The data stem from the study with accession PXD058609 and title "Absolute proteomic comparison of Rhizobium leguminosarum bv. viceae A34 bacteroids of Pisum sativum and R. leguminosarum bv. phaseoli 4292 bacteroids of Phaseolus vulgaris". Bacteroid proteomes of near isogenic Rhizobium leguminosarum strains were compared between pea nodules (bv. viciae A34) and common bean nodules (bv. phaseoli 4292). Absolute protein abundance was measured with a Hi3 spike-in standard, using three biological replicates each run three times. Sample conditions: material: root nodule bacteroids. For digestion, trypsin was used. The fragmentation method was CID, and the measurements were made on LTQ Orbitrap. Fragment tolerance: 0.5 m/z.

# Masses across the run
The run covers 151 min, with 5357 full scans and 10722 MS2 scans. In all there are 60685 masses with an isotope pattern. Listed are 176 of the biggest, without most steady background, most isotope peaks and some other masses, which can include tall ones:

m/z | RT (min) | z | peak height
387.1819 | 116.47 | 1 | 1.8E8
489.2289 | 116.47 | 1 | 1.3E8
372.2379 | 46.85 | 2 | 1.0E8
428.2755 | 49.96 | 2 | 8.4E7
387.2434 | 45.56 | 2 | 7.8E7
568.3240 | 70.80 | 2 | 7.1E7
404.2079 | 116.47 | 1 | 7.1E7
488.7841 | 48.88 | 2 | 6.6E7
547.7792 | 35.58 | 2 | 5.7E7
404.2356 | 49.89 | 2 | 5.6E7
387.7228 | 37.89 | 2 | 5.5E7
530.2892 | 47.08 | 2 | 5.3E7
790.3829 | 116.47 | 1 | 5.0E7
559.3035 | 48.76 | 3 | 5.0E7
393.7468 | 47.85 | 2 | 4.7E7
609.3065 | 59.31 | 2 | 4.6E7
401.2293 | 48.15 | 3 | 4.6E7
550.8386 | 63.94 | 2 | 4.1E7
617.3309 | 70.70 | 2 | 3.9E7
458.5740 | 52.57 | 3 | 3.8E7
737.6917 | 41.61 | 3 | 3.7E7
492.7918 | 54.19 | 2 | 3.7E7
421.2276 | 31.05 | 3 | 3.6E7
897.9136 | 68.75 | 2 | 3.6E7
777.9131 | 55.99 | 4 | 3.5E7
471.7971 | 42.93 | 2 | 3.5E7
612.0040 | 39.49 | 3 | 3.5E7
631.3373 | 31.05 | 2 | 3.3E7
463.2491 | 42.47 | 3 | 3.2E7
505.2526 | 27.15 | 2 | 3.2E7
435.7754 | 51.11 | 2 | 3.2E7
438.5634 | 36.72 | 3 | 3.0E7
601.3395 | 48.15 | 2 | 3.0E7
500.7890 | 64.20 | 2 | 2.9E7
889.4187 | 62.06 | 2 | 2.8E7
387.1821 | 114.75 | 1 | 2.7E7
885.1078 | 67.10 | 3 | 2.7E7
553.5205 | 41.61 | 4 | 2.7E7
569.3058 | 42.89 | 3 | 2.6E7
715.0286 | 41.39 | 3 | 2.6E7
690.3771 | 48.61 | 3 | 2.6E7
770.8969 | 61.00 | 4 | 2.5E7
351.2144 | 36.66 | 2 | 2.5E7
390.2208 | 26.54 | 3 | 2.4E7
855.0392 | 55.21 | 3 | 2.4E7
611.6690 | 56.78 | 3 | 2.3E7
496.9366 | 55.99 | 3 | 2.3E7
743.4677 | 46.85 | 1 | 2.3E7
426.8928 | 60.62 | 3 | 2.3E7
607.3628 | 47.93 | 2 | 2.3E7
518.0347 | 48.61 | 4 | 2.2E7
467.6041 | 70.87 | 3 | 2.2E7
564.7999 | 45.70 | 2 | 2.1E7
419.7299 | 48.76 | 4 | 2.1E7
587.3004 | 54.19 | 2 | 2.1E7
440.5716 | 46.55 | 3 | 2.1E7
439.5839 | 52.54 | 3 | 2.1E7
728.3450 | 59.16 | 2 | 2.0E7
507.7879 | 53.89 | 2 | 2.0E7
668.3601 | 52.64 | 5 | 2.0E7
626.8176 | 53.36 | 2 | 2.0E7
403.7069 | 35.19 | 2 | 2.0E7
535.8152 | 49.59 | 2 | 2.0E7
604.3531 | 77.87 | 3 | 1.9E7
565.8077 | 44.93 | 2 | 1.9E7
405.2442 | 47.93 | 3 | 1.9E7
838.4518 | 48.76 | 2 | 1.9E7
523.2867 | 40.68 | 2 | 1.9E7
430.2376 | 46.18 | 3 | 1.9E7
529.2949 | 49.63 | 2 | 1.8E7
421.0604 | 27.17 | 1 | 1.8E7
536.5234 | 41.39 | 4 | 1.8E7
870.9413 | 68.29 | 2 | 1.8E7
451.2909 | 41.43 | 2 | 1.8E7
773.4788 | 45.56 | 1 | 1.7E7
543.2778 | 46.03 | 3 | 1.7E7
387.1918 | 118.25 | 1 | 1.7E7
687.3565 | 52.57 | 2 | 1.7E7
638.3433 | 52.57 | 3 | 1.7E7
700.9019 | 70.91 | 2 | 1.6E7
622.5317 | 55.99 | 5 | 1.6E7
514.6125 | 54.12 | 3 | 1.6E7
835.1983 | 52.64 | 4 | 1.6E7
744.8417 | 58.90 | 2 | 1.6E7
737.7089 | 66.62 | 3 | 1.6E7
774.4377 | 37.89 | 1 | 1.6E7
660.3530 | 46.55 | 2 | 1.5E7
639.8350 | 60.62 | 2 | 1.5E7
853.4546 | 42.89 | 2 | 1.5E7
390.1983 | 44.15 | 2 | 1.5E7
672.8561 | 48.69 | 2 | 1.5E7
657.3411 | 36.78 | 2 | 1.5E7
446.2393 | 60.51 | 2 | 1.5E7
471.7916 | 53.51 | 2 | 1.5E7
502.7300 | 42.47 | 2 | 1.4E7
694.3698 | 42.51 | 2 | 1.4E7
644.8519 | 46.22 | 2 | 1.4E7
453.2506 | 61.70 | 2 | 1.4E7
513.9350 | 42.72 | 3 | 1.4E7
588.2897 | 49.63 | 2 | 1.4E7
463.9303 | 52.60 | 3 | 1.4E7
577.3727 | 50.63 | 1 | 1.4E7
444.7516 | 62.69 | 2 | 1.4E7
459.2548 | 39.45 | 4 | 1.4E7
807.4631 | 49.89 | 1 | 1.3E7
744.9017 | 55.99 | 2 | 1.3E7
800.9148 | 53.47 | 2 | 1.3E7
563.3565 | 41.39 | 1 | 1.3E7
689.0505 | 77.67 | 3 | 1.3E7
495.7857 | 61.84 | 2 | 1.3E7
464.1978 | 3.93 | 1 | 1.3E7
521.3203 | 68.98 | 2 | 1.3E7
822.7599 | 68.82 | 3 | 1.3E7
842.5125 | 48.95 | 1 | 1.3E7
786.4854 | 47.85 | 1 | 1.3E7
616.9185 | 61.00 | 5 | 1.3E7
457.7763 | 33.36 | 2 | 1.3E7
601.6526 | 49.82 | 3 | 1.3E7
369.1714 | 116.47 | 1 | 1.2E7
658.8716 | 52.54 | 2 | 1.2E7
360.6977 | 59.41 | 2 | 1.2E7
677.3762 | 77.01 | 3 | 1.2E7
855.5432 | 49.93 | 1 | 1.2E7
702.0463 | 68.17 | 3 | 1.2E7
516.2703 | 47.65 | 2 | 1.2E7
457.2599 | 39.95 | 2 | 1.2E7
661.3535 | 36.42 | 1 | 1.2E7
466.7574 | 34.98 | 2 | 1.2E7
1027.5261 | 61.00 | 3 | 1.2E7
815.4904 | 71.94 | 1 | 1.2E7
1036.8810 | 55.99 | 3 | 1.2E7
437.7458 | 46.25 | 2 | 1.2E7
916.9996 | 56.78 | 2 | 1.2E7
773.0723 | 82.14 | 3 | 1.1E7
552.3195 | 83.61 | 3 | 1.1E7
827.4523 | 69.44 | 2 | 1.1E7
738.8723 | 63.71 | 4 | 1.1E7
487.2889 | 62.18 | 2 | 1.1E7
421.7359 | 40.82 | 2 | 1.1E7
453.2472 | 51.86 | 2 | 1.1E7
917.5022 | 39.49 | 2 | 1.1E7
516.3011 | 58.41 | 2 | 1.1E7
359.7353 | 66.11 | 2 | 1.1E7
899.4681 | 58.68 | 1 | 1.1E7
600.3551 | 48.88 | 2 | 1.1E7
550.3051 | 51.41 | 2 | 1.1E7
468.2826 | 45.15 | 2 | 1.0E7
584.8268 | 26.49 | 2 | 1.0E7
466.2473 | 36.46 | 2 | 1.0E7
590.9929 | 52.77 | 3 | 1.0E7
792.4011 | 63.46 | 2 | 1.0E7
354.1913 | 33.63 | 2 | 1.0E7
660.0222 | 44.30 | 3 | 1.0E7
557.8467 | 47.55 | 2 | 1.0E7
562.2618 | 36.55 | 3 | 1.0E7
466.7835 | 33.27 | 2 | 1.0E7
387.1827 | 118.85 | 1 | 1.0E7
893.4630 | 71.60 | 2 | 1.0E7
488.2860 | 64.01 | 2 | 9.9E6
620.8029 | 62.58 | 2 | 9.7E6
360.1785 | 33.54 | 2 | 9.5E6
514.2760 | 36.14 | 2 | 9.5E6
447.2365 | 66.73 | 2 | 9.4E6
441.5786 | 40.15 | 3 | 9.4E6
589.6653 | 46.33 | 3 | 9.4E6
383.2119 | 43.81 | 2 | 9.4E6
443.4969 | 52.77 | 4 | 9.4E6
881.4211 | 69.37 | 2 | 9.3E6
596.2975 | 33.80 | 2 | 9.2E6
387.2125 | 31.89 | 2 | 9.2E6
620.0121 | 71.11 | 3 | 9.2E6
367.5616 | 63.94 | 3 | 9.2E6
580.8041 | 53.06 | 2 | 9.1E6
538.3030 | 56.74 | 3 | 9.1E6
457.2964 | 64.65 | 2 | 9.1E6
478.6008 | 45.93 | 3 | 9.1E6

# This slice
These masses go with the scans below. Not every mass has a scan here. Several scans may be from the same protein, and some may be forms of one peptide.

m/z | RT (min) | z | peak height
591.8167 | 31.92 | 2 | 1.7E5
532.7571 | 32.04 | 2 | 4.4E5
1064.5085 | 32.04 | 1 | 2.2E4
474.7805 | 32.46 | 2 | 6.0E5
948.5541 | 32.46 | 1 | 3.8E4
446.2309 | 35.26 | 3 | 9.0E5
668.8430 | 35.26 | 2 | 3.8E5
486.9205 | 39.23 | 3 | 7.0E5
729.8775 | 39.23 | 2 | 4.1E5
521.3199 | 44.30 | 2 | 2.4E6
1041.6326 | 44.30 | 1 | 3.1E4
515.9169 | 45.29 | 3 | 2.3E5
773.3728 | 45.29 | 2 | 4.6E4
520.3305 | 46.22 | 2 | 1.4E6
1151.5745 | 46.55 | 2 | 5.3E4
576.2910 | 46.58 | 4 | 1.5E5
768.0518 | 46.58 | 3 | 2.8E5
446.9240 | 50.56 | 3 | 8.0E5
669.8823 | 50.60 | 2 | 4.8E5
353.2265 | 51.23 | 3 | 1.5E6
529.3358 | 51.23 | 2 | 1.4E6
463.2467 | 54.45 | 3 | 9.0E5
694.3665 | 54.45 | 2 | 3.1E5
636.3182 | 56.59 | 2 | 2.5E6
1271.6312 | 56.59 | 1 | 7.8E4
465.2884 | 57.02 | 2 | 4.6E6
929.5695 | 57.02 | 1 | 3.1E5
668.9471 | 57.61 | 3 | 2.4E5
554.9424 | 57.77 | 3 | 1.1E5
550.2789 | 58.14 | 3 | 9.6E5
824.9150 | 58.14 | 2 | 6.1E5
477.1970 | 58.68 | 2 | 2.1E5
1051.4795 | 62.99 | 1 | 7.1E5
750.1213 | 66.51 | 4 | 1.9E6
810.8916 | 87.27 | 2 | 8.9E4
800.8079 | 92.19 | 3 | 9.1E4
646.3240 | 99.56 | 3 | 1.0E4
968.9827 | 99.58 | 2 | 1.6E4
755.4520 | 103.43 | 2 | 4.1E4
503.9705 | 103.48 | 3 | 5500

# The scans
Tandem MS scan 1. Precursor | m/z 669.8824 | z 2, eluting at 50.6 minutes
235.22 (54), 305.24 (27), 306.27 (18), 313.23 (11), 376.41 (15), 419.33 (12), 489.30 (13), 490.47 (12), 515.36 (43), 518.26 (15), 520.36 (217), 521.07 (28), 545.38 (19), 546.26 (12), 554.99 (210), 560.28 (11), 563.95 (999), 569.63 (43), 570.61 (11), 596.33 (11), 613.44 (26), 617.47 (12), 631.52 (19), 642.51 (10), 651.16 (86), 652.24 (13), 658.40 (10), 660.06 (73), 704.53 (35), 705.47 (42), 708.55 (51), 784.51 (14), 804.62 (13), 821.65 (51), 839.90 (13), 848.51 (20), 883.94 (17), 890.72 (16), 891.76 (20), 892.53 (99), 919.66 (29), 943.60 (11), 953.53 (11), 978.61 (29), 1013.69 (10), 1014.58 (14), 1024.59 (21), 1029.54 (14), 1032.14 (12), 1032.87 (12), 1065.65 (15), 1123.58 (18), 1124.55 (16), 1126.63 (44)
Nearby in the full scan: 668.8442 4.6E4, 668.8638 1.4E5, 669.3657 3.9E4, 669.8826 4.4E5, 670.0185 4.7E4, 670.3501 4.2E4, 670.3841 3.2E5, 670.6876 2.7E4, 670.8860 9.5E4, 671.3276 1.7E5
Assignments:
563.95 → y10(2+)
554.99 → y10-H2O(2+)
892.53 → y8
821.65 → y7
708.55 → y6
1126.63 → y10
515.36 → y9(2+)
Suggested sequence: LVPHALYNVNAK
Match probability: 99%
From: Alkaline phosphatase (GUK36_28605, A0A444IIL5)

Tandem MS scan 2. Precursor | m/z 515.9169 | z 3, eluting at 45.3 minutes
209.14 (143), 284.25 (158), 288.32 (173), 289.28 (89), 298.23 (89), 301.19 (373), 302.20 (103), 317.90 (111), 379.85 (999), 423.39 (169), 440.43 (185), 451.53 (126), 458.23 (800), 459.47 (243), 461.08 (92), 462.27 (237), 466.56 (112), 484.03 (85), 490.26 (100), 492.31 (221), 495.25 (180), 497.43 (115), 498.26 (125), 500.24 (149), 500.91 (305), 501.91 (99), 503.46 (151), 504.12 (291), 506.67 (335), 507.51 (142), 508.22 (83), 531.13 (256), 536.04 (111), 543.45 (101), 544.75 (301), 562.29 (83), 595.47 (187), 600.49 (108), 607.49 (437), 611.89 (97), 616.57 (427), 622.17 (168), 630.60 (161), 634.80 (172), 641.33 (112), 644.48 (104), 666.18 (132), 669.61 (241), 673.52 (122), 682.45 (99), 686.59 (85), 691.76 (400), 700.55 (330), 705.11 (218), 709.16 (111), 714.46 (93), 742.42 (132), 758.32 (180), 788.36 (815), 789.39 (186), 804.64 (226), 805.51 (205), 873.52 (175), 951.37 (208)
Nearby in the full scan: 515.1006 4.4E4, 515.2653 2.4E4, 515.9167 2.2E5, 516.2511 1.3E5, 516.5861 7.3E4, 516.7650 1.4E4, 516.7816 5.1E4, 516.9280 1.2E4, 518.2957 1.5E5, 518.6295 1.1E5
Assignments:
379.85 → y6(2+)
788.36 → b7
458.23 → y4
700.55 → b12(2+)
544.75 → b9(2+)
669.61 → y11(2+)
705.11 → y12(2+)
951.37 → b8
595.47 → y5
789.39 → b7 13C
758.32 → y6
873.52 → y7
209.14 → b2
611.89 → y10(2+)
562.29 → y9(2+)
Suggested sequence: HADVSYDYHPTLK
Match probability: 99%
From: 2-ketogluconate reductase (CUJ84_Chr004129, A0A2K9Z8A7)

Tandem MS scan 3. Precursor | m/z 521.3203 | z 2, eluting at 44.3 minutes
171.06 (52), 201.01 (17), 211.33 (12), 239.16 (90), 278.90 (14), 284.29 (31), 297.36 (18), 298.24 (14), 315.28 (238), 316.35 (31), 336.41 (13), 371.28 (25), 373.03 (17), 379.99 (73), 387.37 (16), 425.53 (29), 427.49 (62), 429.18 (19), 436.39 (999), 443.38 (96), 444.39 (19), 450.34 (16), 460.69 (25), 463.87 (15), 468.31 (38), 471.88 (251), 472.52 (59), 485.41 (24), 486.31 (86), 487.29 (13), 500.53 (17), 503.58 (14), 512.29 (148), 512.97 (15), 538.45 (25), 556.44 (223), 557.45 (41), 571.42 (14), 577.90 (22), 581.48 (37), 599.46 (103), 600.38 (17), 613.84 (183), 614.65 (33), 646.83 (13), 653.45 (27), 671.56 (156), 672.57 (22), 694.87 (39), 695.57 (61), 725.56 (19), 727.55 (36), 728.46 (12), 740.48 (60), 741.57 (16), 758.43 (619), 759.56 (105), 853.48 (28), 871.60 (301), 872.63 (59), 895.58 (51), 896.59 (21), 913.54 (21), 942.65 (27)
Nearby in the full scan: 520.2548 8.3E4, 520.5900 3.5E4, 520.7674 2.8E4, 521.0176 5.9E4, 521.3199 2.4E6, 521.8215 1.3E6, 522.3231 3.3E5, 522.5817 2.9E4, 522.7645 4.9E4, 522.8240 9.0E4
Assignments:
436.39 → y8(2+)
758.43 → y7
871.60 → y8
471.88 → y9(2+)
315.28 → y3
556.44 → y5
671.56 → y6
512.29 → prec-H2O(2+)
759.56 → y7 13C
599.46 → b6
443.38 → y4
486.31 → b5
740.48 → y7-H2O
872.63 → y8 13C
171.06 → b2
895.58 → b9
557.45 → y5 13C
468.31 → b5-H2O
581.48 → b6-H2O
727.55 → b7
284.29 → b3
853.48 → y8-H2O
942.65 → y9
653.45 → y6-H2O
538.45 → y5-H2O
371.28 → b4
672.57 → y6 13C
896.59 → b9 13C
444.39 → y4 13C
600.38 → b6 13C
487.29 → b5 13C
728.46 → b7 13C
Suggested sequence: VAISDLKPAK
Match probability: 99%
From: Alkaline phosphatase (GUK36_28605, A0A444IIL5)

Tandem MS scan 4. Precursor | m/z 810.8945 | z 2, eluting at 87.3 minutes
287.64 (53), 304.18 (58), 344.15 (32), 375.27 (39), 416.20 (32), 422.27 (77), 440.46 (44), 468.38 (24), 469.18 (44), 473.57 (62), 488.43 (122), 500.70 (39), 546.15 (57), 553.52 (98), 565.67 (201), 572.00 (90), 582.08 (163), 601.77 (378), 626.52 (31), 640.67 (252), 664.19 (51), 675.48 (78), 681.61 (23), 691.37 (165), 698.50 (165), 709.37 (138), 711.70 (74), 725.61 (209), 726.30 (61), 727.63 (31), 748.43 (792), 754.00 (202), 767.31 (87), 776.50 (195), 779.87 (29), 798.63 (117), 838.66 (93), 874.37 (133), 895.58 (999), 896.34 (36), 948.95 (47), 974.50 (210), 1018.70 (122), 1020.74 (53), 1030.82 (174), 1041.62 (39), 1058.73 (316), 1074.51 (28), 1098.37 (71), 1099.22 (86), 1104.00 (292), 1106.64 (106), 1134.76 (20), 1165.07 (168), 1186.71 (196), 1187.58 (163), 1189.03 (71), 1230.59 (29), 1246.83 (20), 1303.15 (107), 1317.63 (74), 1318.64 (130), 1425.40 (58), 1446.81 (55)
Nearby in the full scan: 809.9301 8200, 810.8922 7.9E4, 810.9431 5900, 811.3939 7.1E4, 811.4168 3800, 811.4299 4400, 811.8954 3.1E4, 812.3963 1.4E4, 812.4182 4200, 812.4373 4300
Assignments:
895.58 → y7
748.43 → y6
601.77 → y5
1058.73 → y8
1186.71 → y9
1187.58 → y9 13C
488.43 → y4
1317.63 → b11
726.30 → b6
304.18 → y2
546.15 → b5-NH3
1446.81 → b12
1020.74 → b8
375.27 → y3
1041.62 → y8-NH3
1246.83 → b10
Suggested sequence: FGDDQYFFLLAER
Match probability: 99%
From: Alkaline phosphatase (GUK36_28605, A0A444IIL5)

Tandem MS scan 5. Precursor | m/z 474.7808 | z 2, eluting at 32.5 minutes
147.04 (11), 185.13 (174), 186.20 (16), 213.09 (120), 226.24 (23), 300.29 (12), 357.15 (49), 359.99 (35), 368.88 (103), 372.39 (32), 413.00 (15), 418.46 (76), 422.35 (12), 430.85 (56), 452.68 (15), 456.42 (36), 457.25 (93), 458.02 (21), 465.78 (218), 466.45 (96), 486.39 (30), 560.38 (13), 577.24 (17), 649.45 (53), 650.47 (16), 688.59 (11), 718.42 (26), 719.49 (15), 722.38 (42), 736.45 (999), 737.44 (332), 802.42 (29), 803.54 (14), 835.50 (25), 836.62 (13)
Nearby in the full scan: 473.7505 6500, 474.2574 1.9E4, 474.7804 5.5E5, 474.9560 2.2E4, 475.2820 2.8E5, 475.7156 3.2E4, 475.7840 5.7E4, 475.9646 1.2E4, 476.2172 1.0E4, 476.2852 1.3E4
Assignments:
736.45 → y6
737.44 → y6 13C
465.78 → prec-H2O(2+)
185.13 → a2
213.09 → b2
368.88 → y6(2+)
418.46 → y7(2+)
649.45 → y5
372.39 → y3
486.39 → y4
802.42 → b7
718.42 → y6-H2O
835.50 → y7
650.47 → y5 13C
803.54 → b7 13C
836.62 → y7 13C
Suggested sequence: LVSYNPKK
Match probability: 99%
From: Alkaline phosphatase (GUK36_28605, A0A444IIL5)

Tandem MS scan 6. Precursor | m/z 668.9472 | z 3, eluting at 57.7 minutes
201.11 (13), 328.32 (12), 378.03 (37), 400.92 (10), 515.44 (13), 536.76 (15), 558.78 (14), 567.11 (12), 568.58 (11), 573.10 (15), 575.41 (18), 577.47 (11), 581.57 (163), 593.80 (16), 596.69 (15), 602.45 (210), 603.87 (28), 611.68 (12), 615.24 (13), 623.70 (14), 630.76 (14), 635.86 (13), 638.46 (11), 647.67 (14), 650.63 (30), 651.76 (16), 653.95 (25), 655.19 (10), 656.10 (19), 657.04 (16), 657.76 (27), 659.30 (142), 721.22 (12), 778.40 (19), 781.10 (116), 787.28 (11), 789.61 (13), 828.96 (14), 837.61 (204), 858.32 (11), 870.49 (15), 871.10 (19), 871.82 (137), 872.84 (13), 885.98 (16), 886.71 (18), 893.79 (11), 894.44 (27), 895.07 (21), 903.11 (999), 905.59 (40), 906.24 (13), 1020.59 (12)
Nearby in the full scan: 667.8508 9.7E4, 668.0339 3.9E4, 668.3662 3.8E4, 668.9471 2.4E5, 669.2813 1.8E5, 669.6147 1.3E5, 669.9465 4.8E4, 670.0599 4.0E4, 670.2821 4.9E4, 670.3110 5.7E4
Assignments: none made
Suggested sequence: unassigned

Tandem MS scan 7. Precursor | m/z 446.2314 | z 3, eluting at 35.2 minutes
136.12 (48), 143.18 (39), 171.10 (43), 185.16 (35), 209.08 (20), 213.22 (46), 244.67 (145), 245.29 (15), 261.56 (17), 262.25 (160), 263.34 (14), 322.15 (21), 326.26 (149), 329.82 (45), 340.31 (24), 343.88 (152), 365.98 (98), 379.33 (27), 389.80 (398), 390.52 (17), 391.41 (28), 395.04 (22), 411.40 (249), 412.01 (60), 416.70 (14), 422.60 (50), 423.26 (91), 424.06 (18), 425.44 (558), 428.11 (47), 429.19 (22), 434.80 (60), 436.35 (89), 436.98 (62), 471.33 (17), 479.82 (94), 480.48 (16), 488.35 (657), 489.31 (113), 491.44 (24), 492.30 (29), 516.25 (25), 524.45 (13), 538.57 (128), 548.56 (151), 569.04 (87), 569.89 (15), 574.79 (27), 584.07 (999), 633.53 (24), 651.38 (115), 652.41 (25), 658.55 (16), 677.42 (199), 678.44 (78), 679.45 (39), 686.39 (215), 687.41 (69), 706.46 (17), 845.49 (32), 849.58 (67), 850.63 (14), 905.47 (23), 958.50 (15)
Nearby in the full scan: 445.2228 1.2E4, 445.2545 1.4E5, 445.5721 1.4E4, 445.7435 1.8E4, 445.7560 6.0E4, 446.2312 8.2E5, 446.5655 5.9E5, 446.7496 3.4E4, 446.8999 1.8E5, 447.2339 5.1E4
Assignments:
584.07 → y10(2+)
488.35 → y4
425.44 → b8(2+)
389.80 → y10(3+)
686.39 → b7
262.25 → y2
343.88 → b7(2+)
548.56 → y9(2+)
326.26 → y5(2+)
244.67 → y4(2+)
538.57 → b10(2+)
651.38 → y5
489.31 → y4 13C
365.98 → y9(3+)
479.82 → y8(2+)
423.26 → y7(2+)
687.41 → b7 13C
849.58 → b8
136.12 → immonium Y
171.10 → b2
143.18 → a2
845.49 → y7
492.30 → b5
391.41 → y3
379.33 → b4
652.41 → y5 13C
850.63 → b8 13C
Suggested sequence: AVAHIGHYPESR
Match probability: 50%
Close rivals: AVAHLGHYPESR 50%
From: Alkaline phosphatase (GUK36_28605, A0A444IIL5)

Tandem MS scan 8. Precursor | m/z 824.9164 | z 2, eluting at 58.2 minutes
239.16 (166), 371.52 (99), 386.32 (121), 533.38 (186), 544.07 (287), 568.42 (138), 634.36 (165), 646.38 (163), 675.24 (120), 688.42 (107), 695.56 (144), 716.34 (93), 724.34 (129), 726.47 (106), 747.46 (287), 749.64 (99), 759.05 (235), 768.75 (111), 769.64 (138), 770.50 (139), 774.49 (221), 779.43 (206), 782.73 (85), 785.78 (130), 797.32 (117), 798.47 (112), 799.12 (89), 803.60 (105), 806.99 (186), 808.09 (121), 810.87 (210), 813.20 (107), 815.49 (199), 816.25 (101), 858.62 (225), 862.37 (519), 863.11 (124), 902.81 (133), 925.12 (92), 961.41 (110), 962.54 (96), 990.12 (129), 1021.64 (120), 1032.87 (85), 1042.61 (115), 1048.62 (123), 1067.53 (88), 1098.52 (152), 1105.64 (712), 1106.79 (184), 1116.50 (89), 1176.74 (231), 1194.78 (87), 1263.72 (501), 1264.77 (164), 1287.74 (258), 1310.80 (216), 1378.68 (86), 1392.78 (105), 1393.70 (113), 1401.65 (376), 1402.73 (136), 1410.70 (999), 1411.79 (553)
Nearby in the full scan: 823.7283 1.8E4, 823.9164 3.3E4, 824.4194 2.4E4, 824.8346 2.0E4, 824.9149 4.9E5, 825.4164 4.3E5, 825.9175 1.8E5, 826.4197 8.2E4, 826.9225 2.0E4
Assignments:
1410.70 → y14
1105.64 → y11
1411.79 → y14 13C
862.37 → y8
1263.72 → y13
1401.65 → b14
747.46 → y7
1176.74 → y12
774.49 → y15(2+)
533.38 → y5
1106.79 → y11 13C
239.16 → b2
634.36 → y6
1264.77 → y13 13C
1098.52 → b11-H2O
1402.73 → b14 13C
1048.62 → y10
386.32 → b3
1393.70 → y14-NH3
961.41 → y9
688.42 → b7
1392.78 → y14-H2O
1116.50 → b11
Suggested sequence: THFSAGSVDLTGIDTK
Match probability: 99%
From: Alkaline phosphatase (GUK36_28605, A0A444IIL5)

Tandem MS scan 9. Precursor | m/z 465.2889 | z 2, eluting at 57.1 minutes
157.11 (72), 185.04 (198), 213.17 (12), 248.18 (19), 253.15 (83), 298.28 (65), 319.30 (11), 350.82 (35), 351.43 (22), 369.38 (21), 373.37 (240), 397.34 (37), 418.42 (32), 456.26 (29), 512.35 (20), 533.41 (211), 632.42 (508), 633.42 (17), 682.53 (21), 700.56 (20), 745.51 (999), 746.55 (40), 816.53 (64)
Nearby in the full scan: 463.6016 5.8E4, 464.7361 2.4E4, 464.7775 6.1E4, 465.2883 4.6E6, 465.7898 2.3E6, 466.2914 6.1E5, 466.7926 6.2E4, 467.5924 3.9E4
Assignments:
745.51 → y7
632.42 → y6
373.37 → y7(2+)
533.41 → y5
185.04 → b2
157.11 → a2
298.28 → b3
816.53 → y8
746.55 → y7 13C
397.34 → b4
418.42 → y4
456.26 → prec-H2O(2+)
369.38 → a4
682.53 → b7
512.35 → b5
248.18 → y2
633.42 → y6 13C
319.30 → y3
Suggested sequence: LAIVDVATK
Match probability: 99%
From: Alkaline phosphatase (GUK36_28605, A0A444IIL5)

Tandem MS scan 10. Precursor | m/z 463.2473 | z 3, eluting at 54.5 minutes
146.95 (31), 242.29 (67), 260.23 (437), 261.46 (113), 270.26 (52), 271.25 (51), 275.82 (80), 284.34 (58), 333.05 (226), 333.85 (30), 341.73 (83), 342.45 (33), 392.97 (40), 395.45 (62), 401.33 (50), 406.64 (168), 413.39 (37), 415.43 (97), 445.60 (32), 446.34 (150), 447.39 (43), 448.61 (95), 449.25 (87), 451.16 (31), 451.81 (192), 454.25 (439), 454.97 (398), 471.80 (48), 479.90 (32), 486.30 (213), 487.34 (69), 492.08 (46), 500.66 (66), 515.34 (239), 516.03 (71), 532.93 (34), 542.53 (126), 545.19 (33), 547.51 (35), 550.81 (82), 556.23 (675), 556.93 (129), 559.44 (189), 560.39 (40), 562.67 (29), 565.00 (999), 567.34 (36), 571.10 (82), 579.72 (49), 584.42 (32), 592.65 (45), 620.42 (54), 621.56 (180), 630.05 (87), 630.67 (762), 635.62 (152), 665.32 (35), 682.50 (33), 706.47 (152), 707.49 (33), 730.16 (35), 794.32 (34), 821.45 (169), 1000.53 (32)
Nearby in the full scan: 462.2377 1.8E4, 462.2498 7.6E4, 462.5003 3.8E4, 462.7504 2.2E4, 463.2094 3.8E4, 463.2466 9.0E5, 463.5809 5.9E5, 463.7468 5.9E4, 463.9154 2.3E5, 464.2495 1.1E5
Assignments:
565.00 → b10(2+)
630.67 → y11(2+)
556.23 → b10-H2O(2+) or b10-NH3(2+)
260.23 → y2
515.34 → y9(2+)
559.44 → y5
621.56 → b11(2+) or y11-H2O(2+)
821.45 → y7
706.47 → y6
446.34 → y4
415.43 → b7(2+)
341.73 → b6(2+)
242.29 → y2-H2O
284.34 → b5(2+)
471.80 → b8(2+)
447.39 → y4 13C
560.39 → y5 13C
567.34 → b5
665.32 → b6-NH3
682.50 → b6
707.49 → y6 13C
479.90 → y8(2+)
Suggested sequence: KTEAHDFLGELK
Match probability: 99%
From: Alkaline phosphatase (GUK36_28605, A0A444IIL5)

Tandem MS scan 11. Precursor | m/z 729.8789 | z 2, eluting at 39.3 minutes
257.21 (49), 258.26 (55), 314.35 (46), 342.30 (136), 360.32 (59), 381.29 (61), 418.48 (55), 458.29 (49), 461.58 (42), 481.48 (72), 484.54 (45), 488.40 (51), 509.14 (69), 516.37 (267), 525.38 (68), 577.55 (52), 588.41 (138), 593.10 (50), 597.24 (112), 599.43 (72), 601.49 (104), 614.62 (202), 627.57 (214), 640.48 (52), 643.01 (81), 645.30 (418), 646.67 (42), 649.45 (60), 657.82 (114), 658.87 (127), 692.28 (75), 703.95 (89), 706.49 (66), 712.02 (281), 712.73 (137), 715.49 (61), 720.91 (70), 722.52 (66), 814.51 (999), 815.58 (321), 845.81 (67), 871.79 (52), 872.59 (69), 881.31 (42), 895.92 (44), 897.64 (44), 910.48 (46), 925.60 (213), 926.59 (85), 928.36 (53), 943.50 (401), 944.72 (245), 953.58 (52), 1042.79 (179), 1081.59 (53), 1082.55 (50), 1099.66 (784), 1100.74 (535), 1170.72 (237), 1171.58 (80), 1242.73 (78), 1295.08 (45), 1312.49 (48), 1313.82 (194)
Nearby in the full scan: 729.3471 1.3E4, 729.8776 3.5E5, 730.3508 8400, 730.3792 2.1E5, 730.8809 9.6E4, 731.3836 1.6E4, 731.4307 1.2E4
Assignments:
814.51 → y8
1099.66 → y11
1100.74 → y11 13C
645.30 → b7
943.50 → y9
815.58 → y8 13C
516.37 → b6
1170.72 → b12
925.60 → y9-H2O
614.62 → y12(2+)
1042.79 → y10
588.41 → y6
342.30 → b4-H2O
657.82 → y13(2+)
926.59 → y9-H2O 13C
1171.58 → b12 13C
720.91 → prec-H2O(2+)
360.32 → b4
1081.59 → y11-H2O
488.40 → a6
910.48 → b10-H2O
Suggested sequence: SGSKGVEPEGLEAAK
Match probability: 99%
From: Alkaline phosphatase (GUK36_28605, A0A444IIL5)

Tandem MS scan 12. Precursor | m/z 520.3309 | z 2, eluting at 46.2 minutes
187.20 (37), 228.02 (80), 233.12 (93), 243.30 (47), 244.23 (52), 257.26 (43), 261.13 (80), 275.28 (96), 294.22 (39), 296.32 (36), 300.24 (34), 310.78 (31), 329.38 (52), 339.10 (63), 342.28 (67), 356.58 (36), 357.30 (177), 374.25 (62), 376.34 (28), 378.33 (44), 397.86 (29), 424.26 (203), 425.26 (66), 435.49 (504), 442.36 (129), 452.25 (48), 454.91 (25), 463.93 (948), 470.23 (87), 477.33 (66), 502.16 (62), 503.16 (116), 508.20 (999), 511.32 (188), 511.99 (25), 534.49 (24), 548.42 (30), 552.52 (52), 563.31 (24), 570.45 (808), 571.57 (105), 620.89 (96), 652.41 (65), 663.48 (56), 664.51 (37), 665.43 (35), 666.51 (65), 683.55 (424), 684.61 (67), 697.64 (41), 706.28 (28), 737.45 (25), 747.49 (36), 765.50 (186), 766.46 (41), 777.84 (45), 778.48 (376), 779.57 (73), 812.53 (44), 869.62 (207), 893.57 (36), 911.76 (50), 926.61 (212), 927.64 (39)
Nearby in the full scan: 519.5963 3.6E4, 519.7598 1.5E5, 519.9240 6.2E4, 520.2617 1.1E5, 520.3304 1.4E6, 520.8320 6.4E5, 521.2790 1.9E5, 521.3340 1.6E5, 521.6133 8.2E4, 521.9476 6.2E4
Assignments:
463.93 → y9(2+)
570.45 → y5
435.49 → y8(2+)
683.55 → y6
926.61 → y9
869.62 → y8
511.32 → prec-H2O(2+)
765.50 → b8
357.30 → b4 or y3-NH3
442.36 → a5
571.57 → y5 13C
275.28 → y2
470.23 → b5
342.28 → y6(2+)
684.61 → y6 13C
374.25 → y3
452.25 → b5-H2O
812.53 → y7
257.26 → y2-H2O
766.46 → b8 13C
927.64 → y9 13C
893.57 → b9
747.49 → b8-H2O
Suggested sequence: LGGELPVVKK
Match probability: 99%
From: Alkaline phosphatase (GUK36_28605, A0A444IIL5)

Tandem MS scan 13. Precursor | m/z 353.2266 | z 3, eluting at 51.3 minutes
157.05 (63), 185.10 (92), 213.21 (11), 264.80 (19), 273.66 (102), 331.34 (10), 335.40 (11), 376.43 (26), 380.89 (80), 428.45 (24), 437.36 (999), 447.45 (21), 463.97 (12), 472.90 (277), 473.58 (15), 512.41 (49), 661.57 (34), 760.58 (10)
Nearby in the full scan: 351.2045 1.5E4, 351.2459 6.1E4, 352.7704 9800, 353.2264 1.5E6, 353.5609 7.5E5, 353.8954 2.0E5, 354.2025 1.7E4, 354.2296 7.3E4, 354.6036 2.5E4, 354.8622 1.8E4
Relative to scan 9, this peptide measures about 128.09 Da heavier. Shared peaks include that scan's b2 and b5. Shifted by that mass, divided by the ion's charge: scan 9's y2 to 376.43 (y3 here), y3 to 447.45 (y4 here), y5 to 661.57 (y6 here), y6 to 760.58 (y7 here), y7(2+) to 437.36 (y8(2+) here).
Assignments:
437.36 → y8(2+)
472.90 → y9(2+)
273.66 → y5(2+)
185.10 → b2
380.89 → y7(2+)
512.41 → b5
661.57 → y6
376.43 → y3
428.45 → y8-H2O(2+)
447.45 → y4
760.58 → y7
Suggested sequence: LAIVDVATKK
Match probability: 99%
From: Alkaline phosphatase (GUK36_28605, A0A444IIL5)

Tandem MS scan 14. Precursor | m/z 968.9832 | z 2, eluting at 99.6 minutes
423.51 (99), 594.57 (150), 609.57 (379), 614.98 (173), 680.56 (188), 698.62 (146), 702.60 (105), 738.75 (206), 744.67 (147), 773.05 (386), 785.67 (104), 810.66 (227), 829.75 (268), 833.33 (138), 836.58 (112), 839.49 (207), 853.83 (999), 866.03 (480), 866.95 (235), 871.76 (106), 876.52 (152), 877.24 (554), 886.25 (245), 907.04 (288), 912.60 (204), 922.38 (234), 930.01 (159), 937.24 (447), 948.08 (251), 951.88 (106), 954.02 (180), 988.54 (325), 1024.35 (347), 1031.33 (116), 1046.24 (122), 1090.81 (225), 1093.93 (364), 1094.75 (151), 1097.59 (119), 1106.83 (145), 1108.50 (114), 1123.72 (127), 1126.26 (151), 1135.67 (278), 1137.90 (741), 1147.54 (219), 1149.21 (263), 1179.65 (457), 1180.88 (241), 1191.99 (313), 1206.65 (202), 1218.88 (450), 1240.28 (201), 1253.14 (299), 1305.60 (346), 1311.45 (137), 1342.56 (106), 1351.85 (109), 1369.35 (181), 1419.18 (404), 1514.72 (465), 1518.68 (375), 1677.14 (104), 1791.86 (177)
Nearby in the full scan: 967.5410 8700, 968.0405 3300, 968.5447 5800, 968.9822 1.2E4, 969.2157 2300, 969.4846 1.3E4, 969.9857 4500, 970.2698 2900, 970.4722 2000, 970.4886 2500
Assignments:
1514.72 → b14
1419.18 → y12
609.57 → y4
1305.60 → y11
1135.67 → y9
1206.65 → y10
680.56 → y5
876.52 → y15(2+)
1031.33 → b10
423.51 → y3
Suggested sequence: NAM[Oxidation]ADLVADNLIAWFEK
Match probability: 90%
From: 2-ketogluconate reductase (CUJ84_Chr004129, A0A2K9Z8A7)

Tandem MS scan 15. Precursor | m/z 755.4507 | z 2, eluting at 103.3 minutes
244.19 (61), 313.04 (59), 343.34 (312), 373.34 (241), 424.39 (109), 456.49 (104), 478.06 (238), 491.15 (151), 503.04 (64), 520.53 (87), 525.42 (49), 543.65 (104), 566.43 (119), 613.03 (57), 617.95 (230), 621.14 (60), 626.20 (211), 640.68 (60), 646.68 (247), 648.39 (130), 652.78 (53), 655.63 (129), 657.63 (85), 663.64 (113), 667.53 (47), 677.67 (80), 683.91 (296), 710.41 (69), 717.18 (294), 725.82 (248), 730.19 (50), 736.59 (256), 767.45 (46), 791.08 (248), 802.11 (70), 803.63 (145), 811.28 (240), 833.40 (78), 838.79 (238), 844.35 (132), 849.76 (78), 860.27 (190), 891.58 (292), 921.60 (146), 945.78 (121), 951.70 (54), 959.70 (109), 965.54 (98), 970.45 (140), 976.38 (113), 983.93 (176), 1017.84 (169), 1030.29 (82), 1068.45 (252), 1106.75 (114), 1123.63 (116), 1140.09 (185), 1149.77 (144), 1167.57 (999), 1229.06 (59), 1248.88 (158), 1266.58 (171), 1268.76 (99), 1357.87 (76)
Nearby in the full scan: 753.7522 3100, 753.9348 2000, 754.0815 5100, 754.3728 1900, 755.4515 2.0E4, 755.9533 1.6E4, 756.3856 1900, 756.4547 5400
Assignments:
1167.57 → b12
343.34 → y3
736.59 → y7-NH3
1068.45 → y10
1266.58 → b13
1248.88 → b13-H2O
1149.77 → b12-H2O
424.39 → b5-H2O
456.49 → y4
1268.76 → y12
965.54 → b10-H2O
244.19 → y2
640.68 → y6
951.70 → y9-H2O
Suggested sequence: GLAEAVDTLIAIVPK
Match probability: 99%
From: 2-ketogluconate reductase (CUJ84_Chr004129, A0A2K9Z8A7)

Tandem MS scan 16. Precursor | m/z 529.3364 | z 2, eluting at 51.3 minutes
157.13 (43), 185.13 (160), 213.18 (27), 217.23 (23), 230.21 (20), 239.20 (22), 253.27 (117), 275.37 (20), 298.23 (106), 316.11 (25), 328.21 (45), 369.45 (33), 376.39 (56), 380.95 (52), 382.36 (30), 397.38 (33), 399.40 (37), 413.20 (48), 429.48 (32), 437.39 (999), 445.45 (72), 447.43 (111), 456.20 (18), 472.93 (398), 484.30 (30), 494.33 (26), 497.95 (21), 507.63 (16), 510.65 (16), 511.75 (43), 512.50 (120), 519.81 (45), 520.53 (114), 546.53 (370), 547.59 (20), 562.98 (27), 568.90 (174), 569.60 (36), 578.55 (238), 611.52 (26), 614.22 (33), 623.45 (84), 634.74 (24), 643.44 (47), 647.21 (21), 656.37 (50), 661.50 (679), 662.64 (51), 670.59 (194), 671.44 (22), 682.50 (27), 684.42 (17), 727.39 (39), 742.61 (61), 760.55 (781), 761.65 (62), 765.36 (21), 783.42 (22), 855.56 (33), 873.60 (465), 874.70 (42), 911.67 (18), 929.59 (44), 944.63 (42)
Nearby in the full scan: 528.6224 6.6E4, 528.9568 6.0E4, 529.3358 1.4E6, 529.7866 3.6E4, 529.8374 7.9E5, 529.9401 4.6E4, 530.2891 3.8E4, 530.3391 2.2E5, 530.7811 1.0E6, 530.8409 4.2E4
The same neutral mass as scan 13, in a different charge state and at about the same time. Shared peaks include that scan's b5, y3, y4, y6, y7, y7(2+), y8(2+) and y9(2+).
Assignments:
437.39 → y8(2+)
760.55 → y7
661.50 → y6
873.60 → y8
472.93 → y9(2+)
546.53 → y5
185.13 → b2
512.50 → b5
520.53 → prec-H2O(2+)
447.43 → y4
298.23 → b3
761.65 → y7 13C
742.61 → y7-H2O
376.39 → y3
380.95 → y7(2+)
662.64 → y6 13C
643.44 → y6-H2O
944.63 → y9
874.70 → y8 13C
855.56 → y8-H2O
369.45 → a4
397.38 → b4
429.48 → y4-H2O
682.50 → b7
611.52 → b6
494.33 → b5-H2O
275.37 → y2
547.59 → y5 13C
911.67 → b9
Suggested sequence: LAIVDVATKK
Match probability: 99%
From: Alkaline phosphatase (GUK36_28605, A0A444IIL5)

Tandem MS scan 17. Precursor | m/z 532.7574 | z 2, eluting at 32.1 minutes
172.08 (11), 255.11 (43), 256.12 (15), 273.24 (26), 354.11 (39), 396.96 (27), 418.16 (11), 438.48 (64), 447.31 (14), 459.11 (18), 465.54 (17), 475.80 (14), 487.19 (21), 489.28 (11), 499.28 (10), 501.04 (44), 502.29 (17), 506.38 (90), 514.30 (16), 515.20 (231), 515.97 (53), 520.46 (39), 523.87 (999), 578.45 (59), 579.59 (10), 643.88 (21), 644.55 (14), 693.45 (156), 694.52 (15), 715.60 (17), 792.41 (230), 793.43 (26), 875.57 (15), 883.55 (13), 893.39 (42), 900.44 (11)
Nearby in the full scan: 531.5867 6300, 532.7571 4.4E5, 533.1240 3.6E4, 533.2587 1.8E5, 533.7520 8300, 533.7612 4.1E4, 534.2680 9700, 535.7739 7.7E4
Assignments:
523.87 → prec-H2O(2+)
792.41 → y7
693.45 → y6
438.48 → y8-H2O(2+)
578.45 → y5
255.11 → b3-H2O
893.39 → y8
354.11 → b4-H2O
396.96 → y7(2+)
273.24 → b3
793.43 → y7 13C
487.19 → b5
694.52 → y6 13C
579.59 → y5 13C
Suggested sequence: NGTVDC[Carbamidomethyl]GTIK
Match probability: 99%
From: Alkaline phosphatase (GUK36_28605, A0A444IIL5)

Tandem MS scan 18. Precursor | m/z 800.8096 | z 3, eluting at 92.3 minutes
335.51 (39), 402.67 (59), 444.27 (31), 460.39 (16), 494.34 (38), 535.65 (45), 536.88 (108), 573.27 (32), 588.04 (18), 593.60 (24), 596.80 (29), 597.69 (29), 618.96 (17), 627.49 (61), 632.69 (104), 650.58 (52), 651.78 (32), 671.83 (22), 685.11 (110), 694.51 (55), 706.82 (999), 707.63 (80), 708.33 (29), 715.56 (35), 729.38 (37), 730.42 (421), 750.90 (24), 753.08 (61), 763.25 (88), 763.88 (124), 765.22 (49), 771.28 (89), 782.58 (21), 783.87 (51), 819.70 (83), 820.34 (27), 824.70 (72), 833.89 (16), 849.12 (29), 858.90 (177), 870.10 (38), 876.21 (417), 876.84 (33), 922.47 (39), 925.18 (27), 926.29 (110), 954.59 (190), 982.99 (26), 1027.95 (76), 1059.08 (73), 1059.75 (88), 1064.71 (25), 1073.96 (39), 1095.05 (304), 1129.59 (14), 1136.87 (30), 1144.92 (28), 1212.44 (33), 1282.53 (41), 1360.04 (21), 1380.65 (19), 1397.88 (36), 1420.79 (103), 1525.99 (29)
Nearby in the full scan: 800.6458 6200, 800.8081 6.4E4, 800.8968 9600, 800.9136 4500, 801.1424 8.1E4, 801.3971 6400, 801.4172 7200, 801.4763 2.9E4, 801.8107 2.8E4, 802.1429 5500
Assignments:
706.82 → y21(3+)
730.42 → y22(3+)
876.21 → y17(2+)
1095.05 → y22(2+)
771.28 → b16(2+)
763.25 → y15(2+) or b8
819.70 → y16(2+)
1059.08 → y21(2+)
650.58 → b7
494.34 → b5
Suggested sequence: VLAPLGVLLPNGLGLNVDGKDIGR
Match probability: 90%
From: Invasion associated locus B family protein (A4A59_003445, A0ACD5F7A3)

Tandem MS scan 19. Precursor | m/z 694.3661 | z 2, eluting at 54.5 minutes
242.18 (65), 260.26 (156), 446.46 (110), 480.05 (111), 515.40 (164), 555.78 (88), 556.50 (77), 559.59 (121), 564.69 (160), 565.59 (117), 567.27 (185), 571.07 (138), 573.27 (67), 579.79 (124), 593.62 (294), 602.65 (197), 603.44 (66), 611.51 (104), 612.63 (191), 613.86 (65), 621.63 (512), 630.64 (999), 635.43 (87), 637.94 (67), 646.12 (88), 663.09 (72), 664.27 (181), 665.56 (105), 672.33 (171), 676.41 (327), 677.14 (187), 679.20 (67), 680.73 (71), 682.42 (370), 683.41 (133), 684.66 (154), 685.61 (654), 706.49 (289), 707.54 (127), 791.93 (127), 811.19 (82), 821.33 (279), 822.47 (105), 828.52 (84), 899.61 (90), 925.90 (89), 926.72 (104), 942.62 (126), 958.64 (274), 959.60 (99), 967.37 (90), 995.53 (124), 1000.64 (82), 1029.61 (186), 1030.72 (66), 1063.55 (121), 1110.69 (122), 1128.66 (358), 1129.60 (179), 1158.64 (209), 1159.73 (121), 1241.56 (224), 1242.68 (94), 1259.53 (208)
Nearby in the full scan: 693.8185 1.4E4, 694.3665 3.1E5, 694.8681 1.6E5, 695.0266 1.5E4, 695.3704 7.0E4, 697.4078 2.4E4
The same neutral mass as scan 10, in a different charge state and at about the same time. Recurring here: that scan's y2, y4, y5, y6, y7, y8(2+), y9(2+) and y11(2+).
Assignments:
630.64 → y11(2+)
685.61 → prec-H2O(2+)
621.63 → b11(2+) or y11-H2O(2+)
682.42 → b6
1128.66 → b10
706.49 → y6
821.33 → y7
958.64 → y8
1241.56 → b11
1158.64 → y10
1259.53 → y11
1029.61 → y9
567.27 → b5
664.27 → b6-H2O
1129.60 → b10 13C
515.40 → y9(2+)
260.26 → y2
683.41 → b6 13C
707.54 → y6 13C
942.62 → b8
1110.69 → b10-H2O
559.59 → y5
1159.73 → y10 13C
480.05 → y8(2+)
446.46 → y4
822.47 → y7 13C
959.60 → y8 13C
1242.68 → b11 13C
1030.72 → y9 13C
242.18 → y2-H2O
Suggested sequence: KTEAHDFLGELK
Match probability: 99%
From: Alkaline phosphatase (GUK36_28605, A0A444IIL5)

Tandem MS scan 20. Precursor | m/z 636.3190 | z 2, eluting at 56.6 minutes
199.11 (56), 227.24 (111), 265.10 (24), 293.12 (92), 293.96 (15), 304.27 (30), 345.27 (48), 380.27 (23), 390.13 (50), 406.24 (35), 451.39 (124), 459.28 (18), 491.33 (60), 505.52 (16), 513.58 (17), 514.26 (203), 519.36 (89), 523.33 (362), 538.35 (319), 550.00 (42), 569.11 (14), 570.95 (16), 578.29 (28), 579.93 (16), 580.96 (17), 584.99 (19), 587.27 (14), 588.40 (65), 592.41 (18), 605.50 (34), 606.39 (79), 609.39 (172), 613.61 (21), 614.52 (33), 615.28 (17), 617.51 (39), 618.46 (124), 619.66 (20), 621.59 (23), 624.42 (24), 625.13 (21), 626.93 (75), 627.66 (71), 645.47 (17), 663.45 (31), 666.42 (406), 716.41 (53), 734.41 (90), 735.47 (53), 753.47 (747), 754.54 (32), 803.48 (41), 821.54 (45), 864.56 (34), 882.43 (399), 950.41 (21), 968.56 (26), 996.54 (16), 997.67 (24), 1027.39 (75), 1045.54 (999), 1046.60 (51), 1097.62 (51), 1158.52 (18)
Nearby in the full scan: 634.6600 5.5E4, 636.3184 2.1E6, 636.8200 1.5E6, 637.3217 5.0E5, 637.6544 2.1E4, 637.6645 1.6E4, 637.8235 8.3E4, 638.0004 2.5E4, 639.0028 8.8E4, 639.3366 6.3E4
Assignments:
1045.54 → y9
753.47 → y7
666.42 → y6
882.43 → y8
523.33 → y9(2+)
538.35 → y4
514.26 → y9-H2O(2+)
609.39 → y5
451.39 → y3
227.24 → b2
734.41 → b7
519.36 → b4
606.39 → b5
588.40 → b5-H2O
491.33 → a4
716.41 → b7-H2O
1046.60 → y9 13C
1097.62 → b10
821.54 → b8
803.48 → b8-H2O
864.56 → y8-H2O
754.54 → y7 13C
663.45 → b6
304.27 → y2
968.56 → b9
Suggested sequence: LLYESGASFER
Match probability: 99%
From: Alkaline phosphatase (GUK36_28605, A0A444IIL5)

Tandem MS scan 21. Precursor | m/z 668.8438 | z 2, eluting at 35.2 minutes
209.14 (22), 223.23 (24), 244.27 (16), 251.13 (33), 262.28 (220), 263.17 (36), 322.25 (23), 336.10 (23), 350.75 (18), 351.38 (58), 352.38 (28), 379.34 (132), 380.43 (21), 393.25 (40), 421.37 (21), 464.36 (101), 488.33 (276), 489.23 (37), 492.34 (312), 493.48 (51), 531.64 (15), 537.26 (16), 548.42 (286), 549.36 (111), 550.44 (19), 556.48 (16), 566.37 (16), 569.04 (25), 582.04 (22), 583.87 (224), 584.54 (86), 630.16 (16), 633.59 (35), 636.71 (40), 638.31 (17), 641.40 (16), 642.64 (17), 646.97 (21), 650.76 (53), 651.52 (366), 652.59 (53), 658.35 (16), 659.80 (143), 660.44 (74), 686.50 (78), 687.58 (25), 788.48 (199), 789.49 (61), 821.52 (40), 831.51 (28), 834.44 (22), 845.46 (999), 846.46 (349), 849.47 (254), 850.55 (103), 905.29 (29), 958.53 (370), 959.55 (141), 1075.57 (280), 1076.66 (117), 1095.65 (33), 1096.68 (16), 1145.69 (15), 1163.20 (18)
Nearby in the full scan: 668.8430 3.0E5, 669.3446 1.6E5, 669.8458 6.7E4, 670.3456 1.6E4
Assignments:
845.46 → y7
958.53 → y8
651.52 → y5
846.46 → y7 13C
492.34 → b5
548.42 → y9(2+)
1075.57 → b10
488.33 → y4
849.47 → b8
583.87 → y10(2+)
262.28 → y2
788.48 → y6
659.80 → prec-H2O(2+)
959.55 → y8 13C
379.34 → b4
1076.66 → b10 13C
850.55 → b8 13C
464.36 → a5
686.50 → b7
789.49 → y6 13C
351.38 → a4
652.59 → y5 13C
493.48 → b5 13C
821.52 → a8
489.23 → y4 13C
1095.65 → y9
831.51 → b8-H2O
687.58 → b7 13C
380.43 → b4 13C
1096.68 → y9 13C
Suggested sequence: AVAHIGHYPESR
Match probability: 50%
Close rivals: AVAHLGHYPESR 50%
From: Alkaline phosphatase (GUK36_28605, A0A444IIL5)

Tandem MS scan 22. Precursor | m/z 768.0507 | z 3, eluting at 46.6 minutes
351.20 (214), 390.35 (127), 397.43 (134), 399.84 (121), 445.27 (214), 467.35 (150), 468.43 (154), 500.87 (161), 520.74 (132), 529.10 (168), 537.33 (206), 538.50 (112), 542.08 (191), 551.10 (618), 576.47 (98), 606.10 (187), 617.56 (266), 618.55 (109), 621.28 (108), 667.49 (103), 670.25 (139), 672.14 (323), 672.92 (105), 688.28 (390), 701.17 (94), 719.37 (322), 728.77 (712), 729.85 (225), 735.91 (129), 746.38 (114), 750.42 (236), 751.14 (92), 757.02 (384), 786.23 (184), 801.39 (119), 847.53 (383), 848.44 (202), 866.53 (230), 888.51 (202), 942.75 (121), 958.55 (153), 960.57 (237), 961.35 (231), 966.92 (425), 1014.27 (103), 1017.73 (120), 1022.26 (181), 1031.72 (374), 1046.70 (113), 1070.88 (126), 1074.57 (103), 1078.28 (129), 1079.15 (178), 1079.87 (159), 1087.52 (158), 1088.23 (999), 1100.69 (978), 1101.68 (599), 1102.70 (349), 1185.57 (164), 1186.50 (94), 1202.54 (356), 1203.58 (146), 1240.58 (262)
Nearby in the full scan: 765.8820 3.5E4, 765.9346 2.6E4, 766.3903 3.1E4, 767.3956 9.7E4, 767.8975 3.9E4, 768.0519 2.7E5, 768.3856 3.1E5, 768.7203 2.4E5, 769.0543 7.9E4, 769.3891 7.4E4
Assignments:
1100.69 → y10
728.77 → y14(2+)
551.10 → y10(2+)
1101.68 → y10 13C
966.92 → y18(2+)
688.28 → y6
847.53 → b7
1202.54 → b11
672.14 → y13(2+)
617.56 → y5
960.57 → b8
888.51 → y8
848.44 → b7 13C
786.23 → y15(2+)
1087.52 → y20(2+)
467.35 → b4-H2O
1203.58 → b11 13C
390.35 → y3
1017.73 → b9
801.39 → y7
618.55 → y5 13C
1074.57 → b10
Suggested sequence: KIENSC[Carbamidomethyl]DLGGQPDSIALNKDK
Match probability: 99%
From: Alkaline phosphatase (GUK36_28605, A0A444IIL5)

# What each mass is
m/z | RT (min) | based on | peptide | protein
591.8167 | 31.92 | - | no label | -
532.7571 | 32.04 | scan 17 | NGTVDC[Carbamidomethyl]GTIK | Alkaline phosphatase (A0A444IIL5)
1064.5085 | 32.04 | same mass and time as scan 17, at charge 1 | NGTVDC[Carbamidomethyl]GTIK | Alkaline phosphatase (A0A444IIL5)
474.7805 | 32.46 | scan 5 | LVSYNPKK | Alkaline phosphatase (A0A444IIL5)
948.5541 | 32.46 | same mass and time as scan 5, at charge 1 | LVSYNPKK | Alkaline phosphatase (A0A444IIL5)
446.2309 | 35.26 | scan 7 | AVAHIGHYPESR (I or L uncertain) | Alkaline phosphatase (A0A444IIL5)
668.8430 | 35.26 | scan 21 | AVAHIGHYPESR (I or L uncertain) | Alkaline phosphatase (A0A444IIL5)
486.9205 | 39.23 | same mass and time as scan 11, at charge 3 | SGSKGVEPEGLEAAK | Alkaline phosphatase (A0A444IIL5)
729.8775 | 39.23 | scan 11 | SGSKGVEPEGLEAAK | Alkaline phosphatase (A0A444IIL5)
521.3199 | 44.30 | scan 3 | VAISDLKPAK | Alkaline phosphatase (A0A444IIL5)
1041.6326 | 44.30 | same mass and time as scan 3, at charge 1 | VAISDLKPAK | Alkaline phosphatase (A0A444IIL5)
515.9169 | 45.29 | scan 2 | HADVSYDYHPTLK | 2-ketogluconate reductase (A0A2K9Z8A7)
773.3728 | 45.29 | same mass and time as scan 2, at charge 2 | HADVSYDYHPTLK | 2-ketogluconate reductase (A0A2K9Z8A7)
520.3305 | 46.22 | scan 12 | LGGELPVVKK | Alkaline phosphatase (A0A444IIL5)
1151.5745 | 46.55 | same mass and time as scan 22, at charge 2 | KIENSC[Carbamidomethyl]DLGGQPDSIALNKDK | Alkaline phosphatase (A0A444IIL5)
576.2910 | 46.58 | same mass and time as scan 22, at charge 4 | KIENSC[Carbamidomethyl]DLGGQPDSIALNKDK | Alkaline phosphatase (A0A444IIL5)
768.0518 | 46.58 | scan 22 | KIENSC[Carbamidomethyl]DLGGQPDSIALNKDK | Alkaline phosphatase (A0A444IIL5)
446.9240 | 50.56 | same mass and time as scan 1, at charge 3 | LVPHALYNVNAK | Alkaline phosphatase (A0A444IIL5)
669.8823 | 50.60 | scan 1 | LVPHALYNVNAK | Alkaline phosphatase (A0A444IIL5)
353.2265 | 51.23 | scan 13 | LAIVDVATKK | Alkaline phosphatase (A0A444IIL5)
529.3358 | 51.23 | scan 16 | LAIVDVATKK | Alkaline phosphatase (A0A444IIL5)
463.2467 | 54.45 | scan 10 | KTEAHDFLGELK | Alkaline phosphatase (A0A444IIL5)
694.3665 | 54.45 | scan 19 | KTEAHDFLGELK | Alkaline phosphatase (A0A444IIL5)
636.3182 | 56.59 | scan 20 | LLYESGASFER | Alkaline phosphatase (A0A444IIL5)
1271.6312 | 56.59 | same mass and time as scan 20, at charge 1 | LLYESGASFER | Alkaline phosphatase (A0A444IIL5)
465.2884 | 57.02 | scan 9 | LAIVDVATK | Alkaline phosphatase (A0A444IIL5)
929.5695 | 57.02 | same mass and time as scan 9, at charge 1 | LAIVDVATK | Alkaline phosphatase (A0A444IIL5)
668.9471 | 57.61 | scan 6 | no label | -
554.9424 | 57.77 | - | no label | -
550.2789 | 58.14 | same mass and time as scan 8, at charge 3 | THFSAGSVDLTGIDTK | Alkaline phosphatase (A0A444IIL5)
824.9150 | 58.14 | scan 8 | THFSAGSVDLTGIDTK | Alkaline phosphatase (A0A444IIL5)
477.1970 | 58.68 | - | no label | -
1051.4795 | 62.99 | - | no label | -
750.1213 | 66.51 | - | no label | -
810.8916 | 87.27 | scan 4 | FGDDQYFFLLAER | Alkaline phosphatase (A0A444IIL5)
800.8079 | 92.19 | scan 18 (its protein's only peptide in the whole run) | VLAPLGVLLPNGLGLNVDGKDIGR | Invasion associated locus B family protein (A0ACD5F7A3) (rests on one peptide)
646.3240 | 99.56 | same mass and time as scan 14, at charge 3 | NAM[Oxidation]ADLVADNLIAWFEK | 2-ketogluconate reductase (A0A2K9Z8A7)
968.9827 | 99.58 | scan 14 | NAM[Oxidation]ADLVADNLIAWFEK | 2-ketogluconate reductase (A0A2K9Z8A7)
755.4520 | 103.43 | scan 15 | GLAEAVDTLIAIVPK | 2-ketogluconate reductase (A0A2K9Z8A7)
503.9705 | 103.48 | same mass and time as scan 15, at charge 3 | GLAEAVDTLIAIVPK | 2-ketogluconate reductase (A0A2K9Z8A7)

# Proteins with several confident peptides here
- Scans 1, 3, 4, 5, 7, 8, 9, 10, 11, 12, 13, 16, 17, 19, 20, 21 and 22: 14 peptides of Alkaline phosphatase (GUK36_28605, A0A444IIL5). These scans cover residues 124-153, 188-197, 247-262, 315-365, 530-541, 595-602 and 653-683 of its 732 residues.
- Scans 2, 14 and 15: 3 peptides of 2-ketogluconate reductase (CUJ84_Chr004129, A0A2K9Z8A7). These scans cover residues 177-204 and 288-304 of its 318 residues.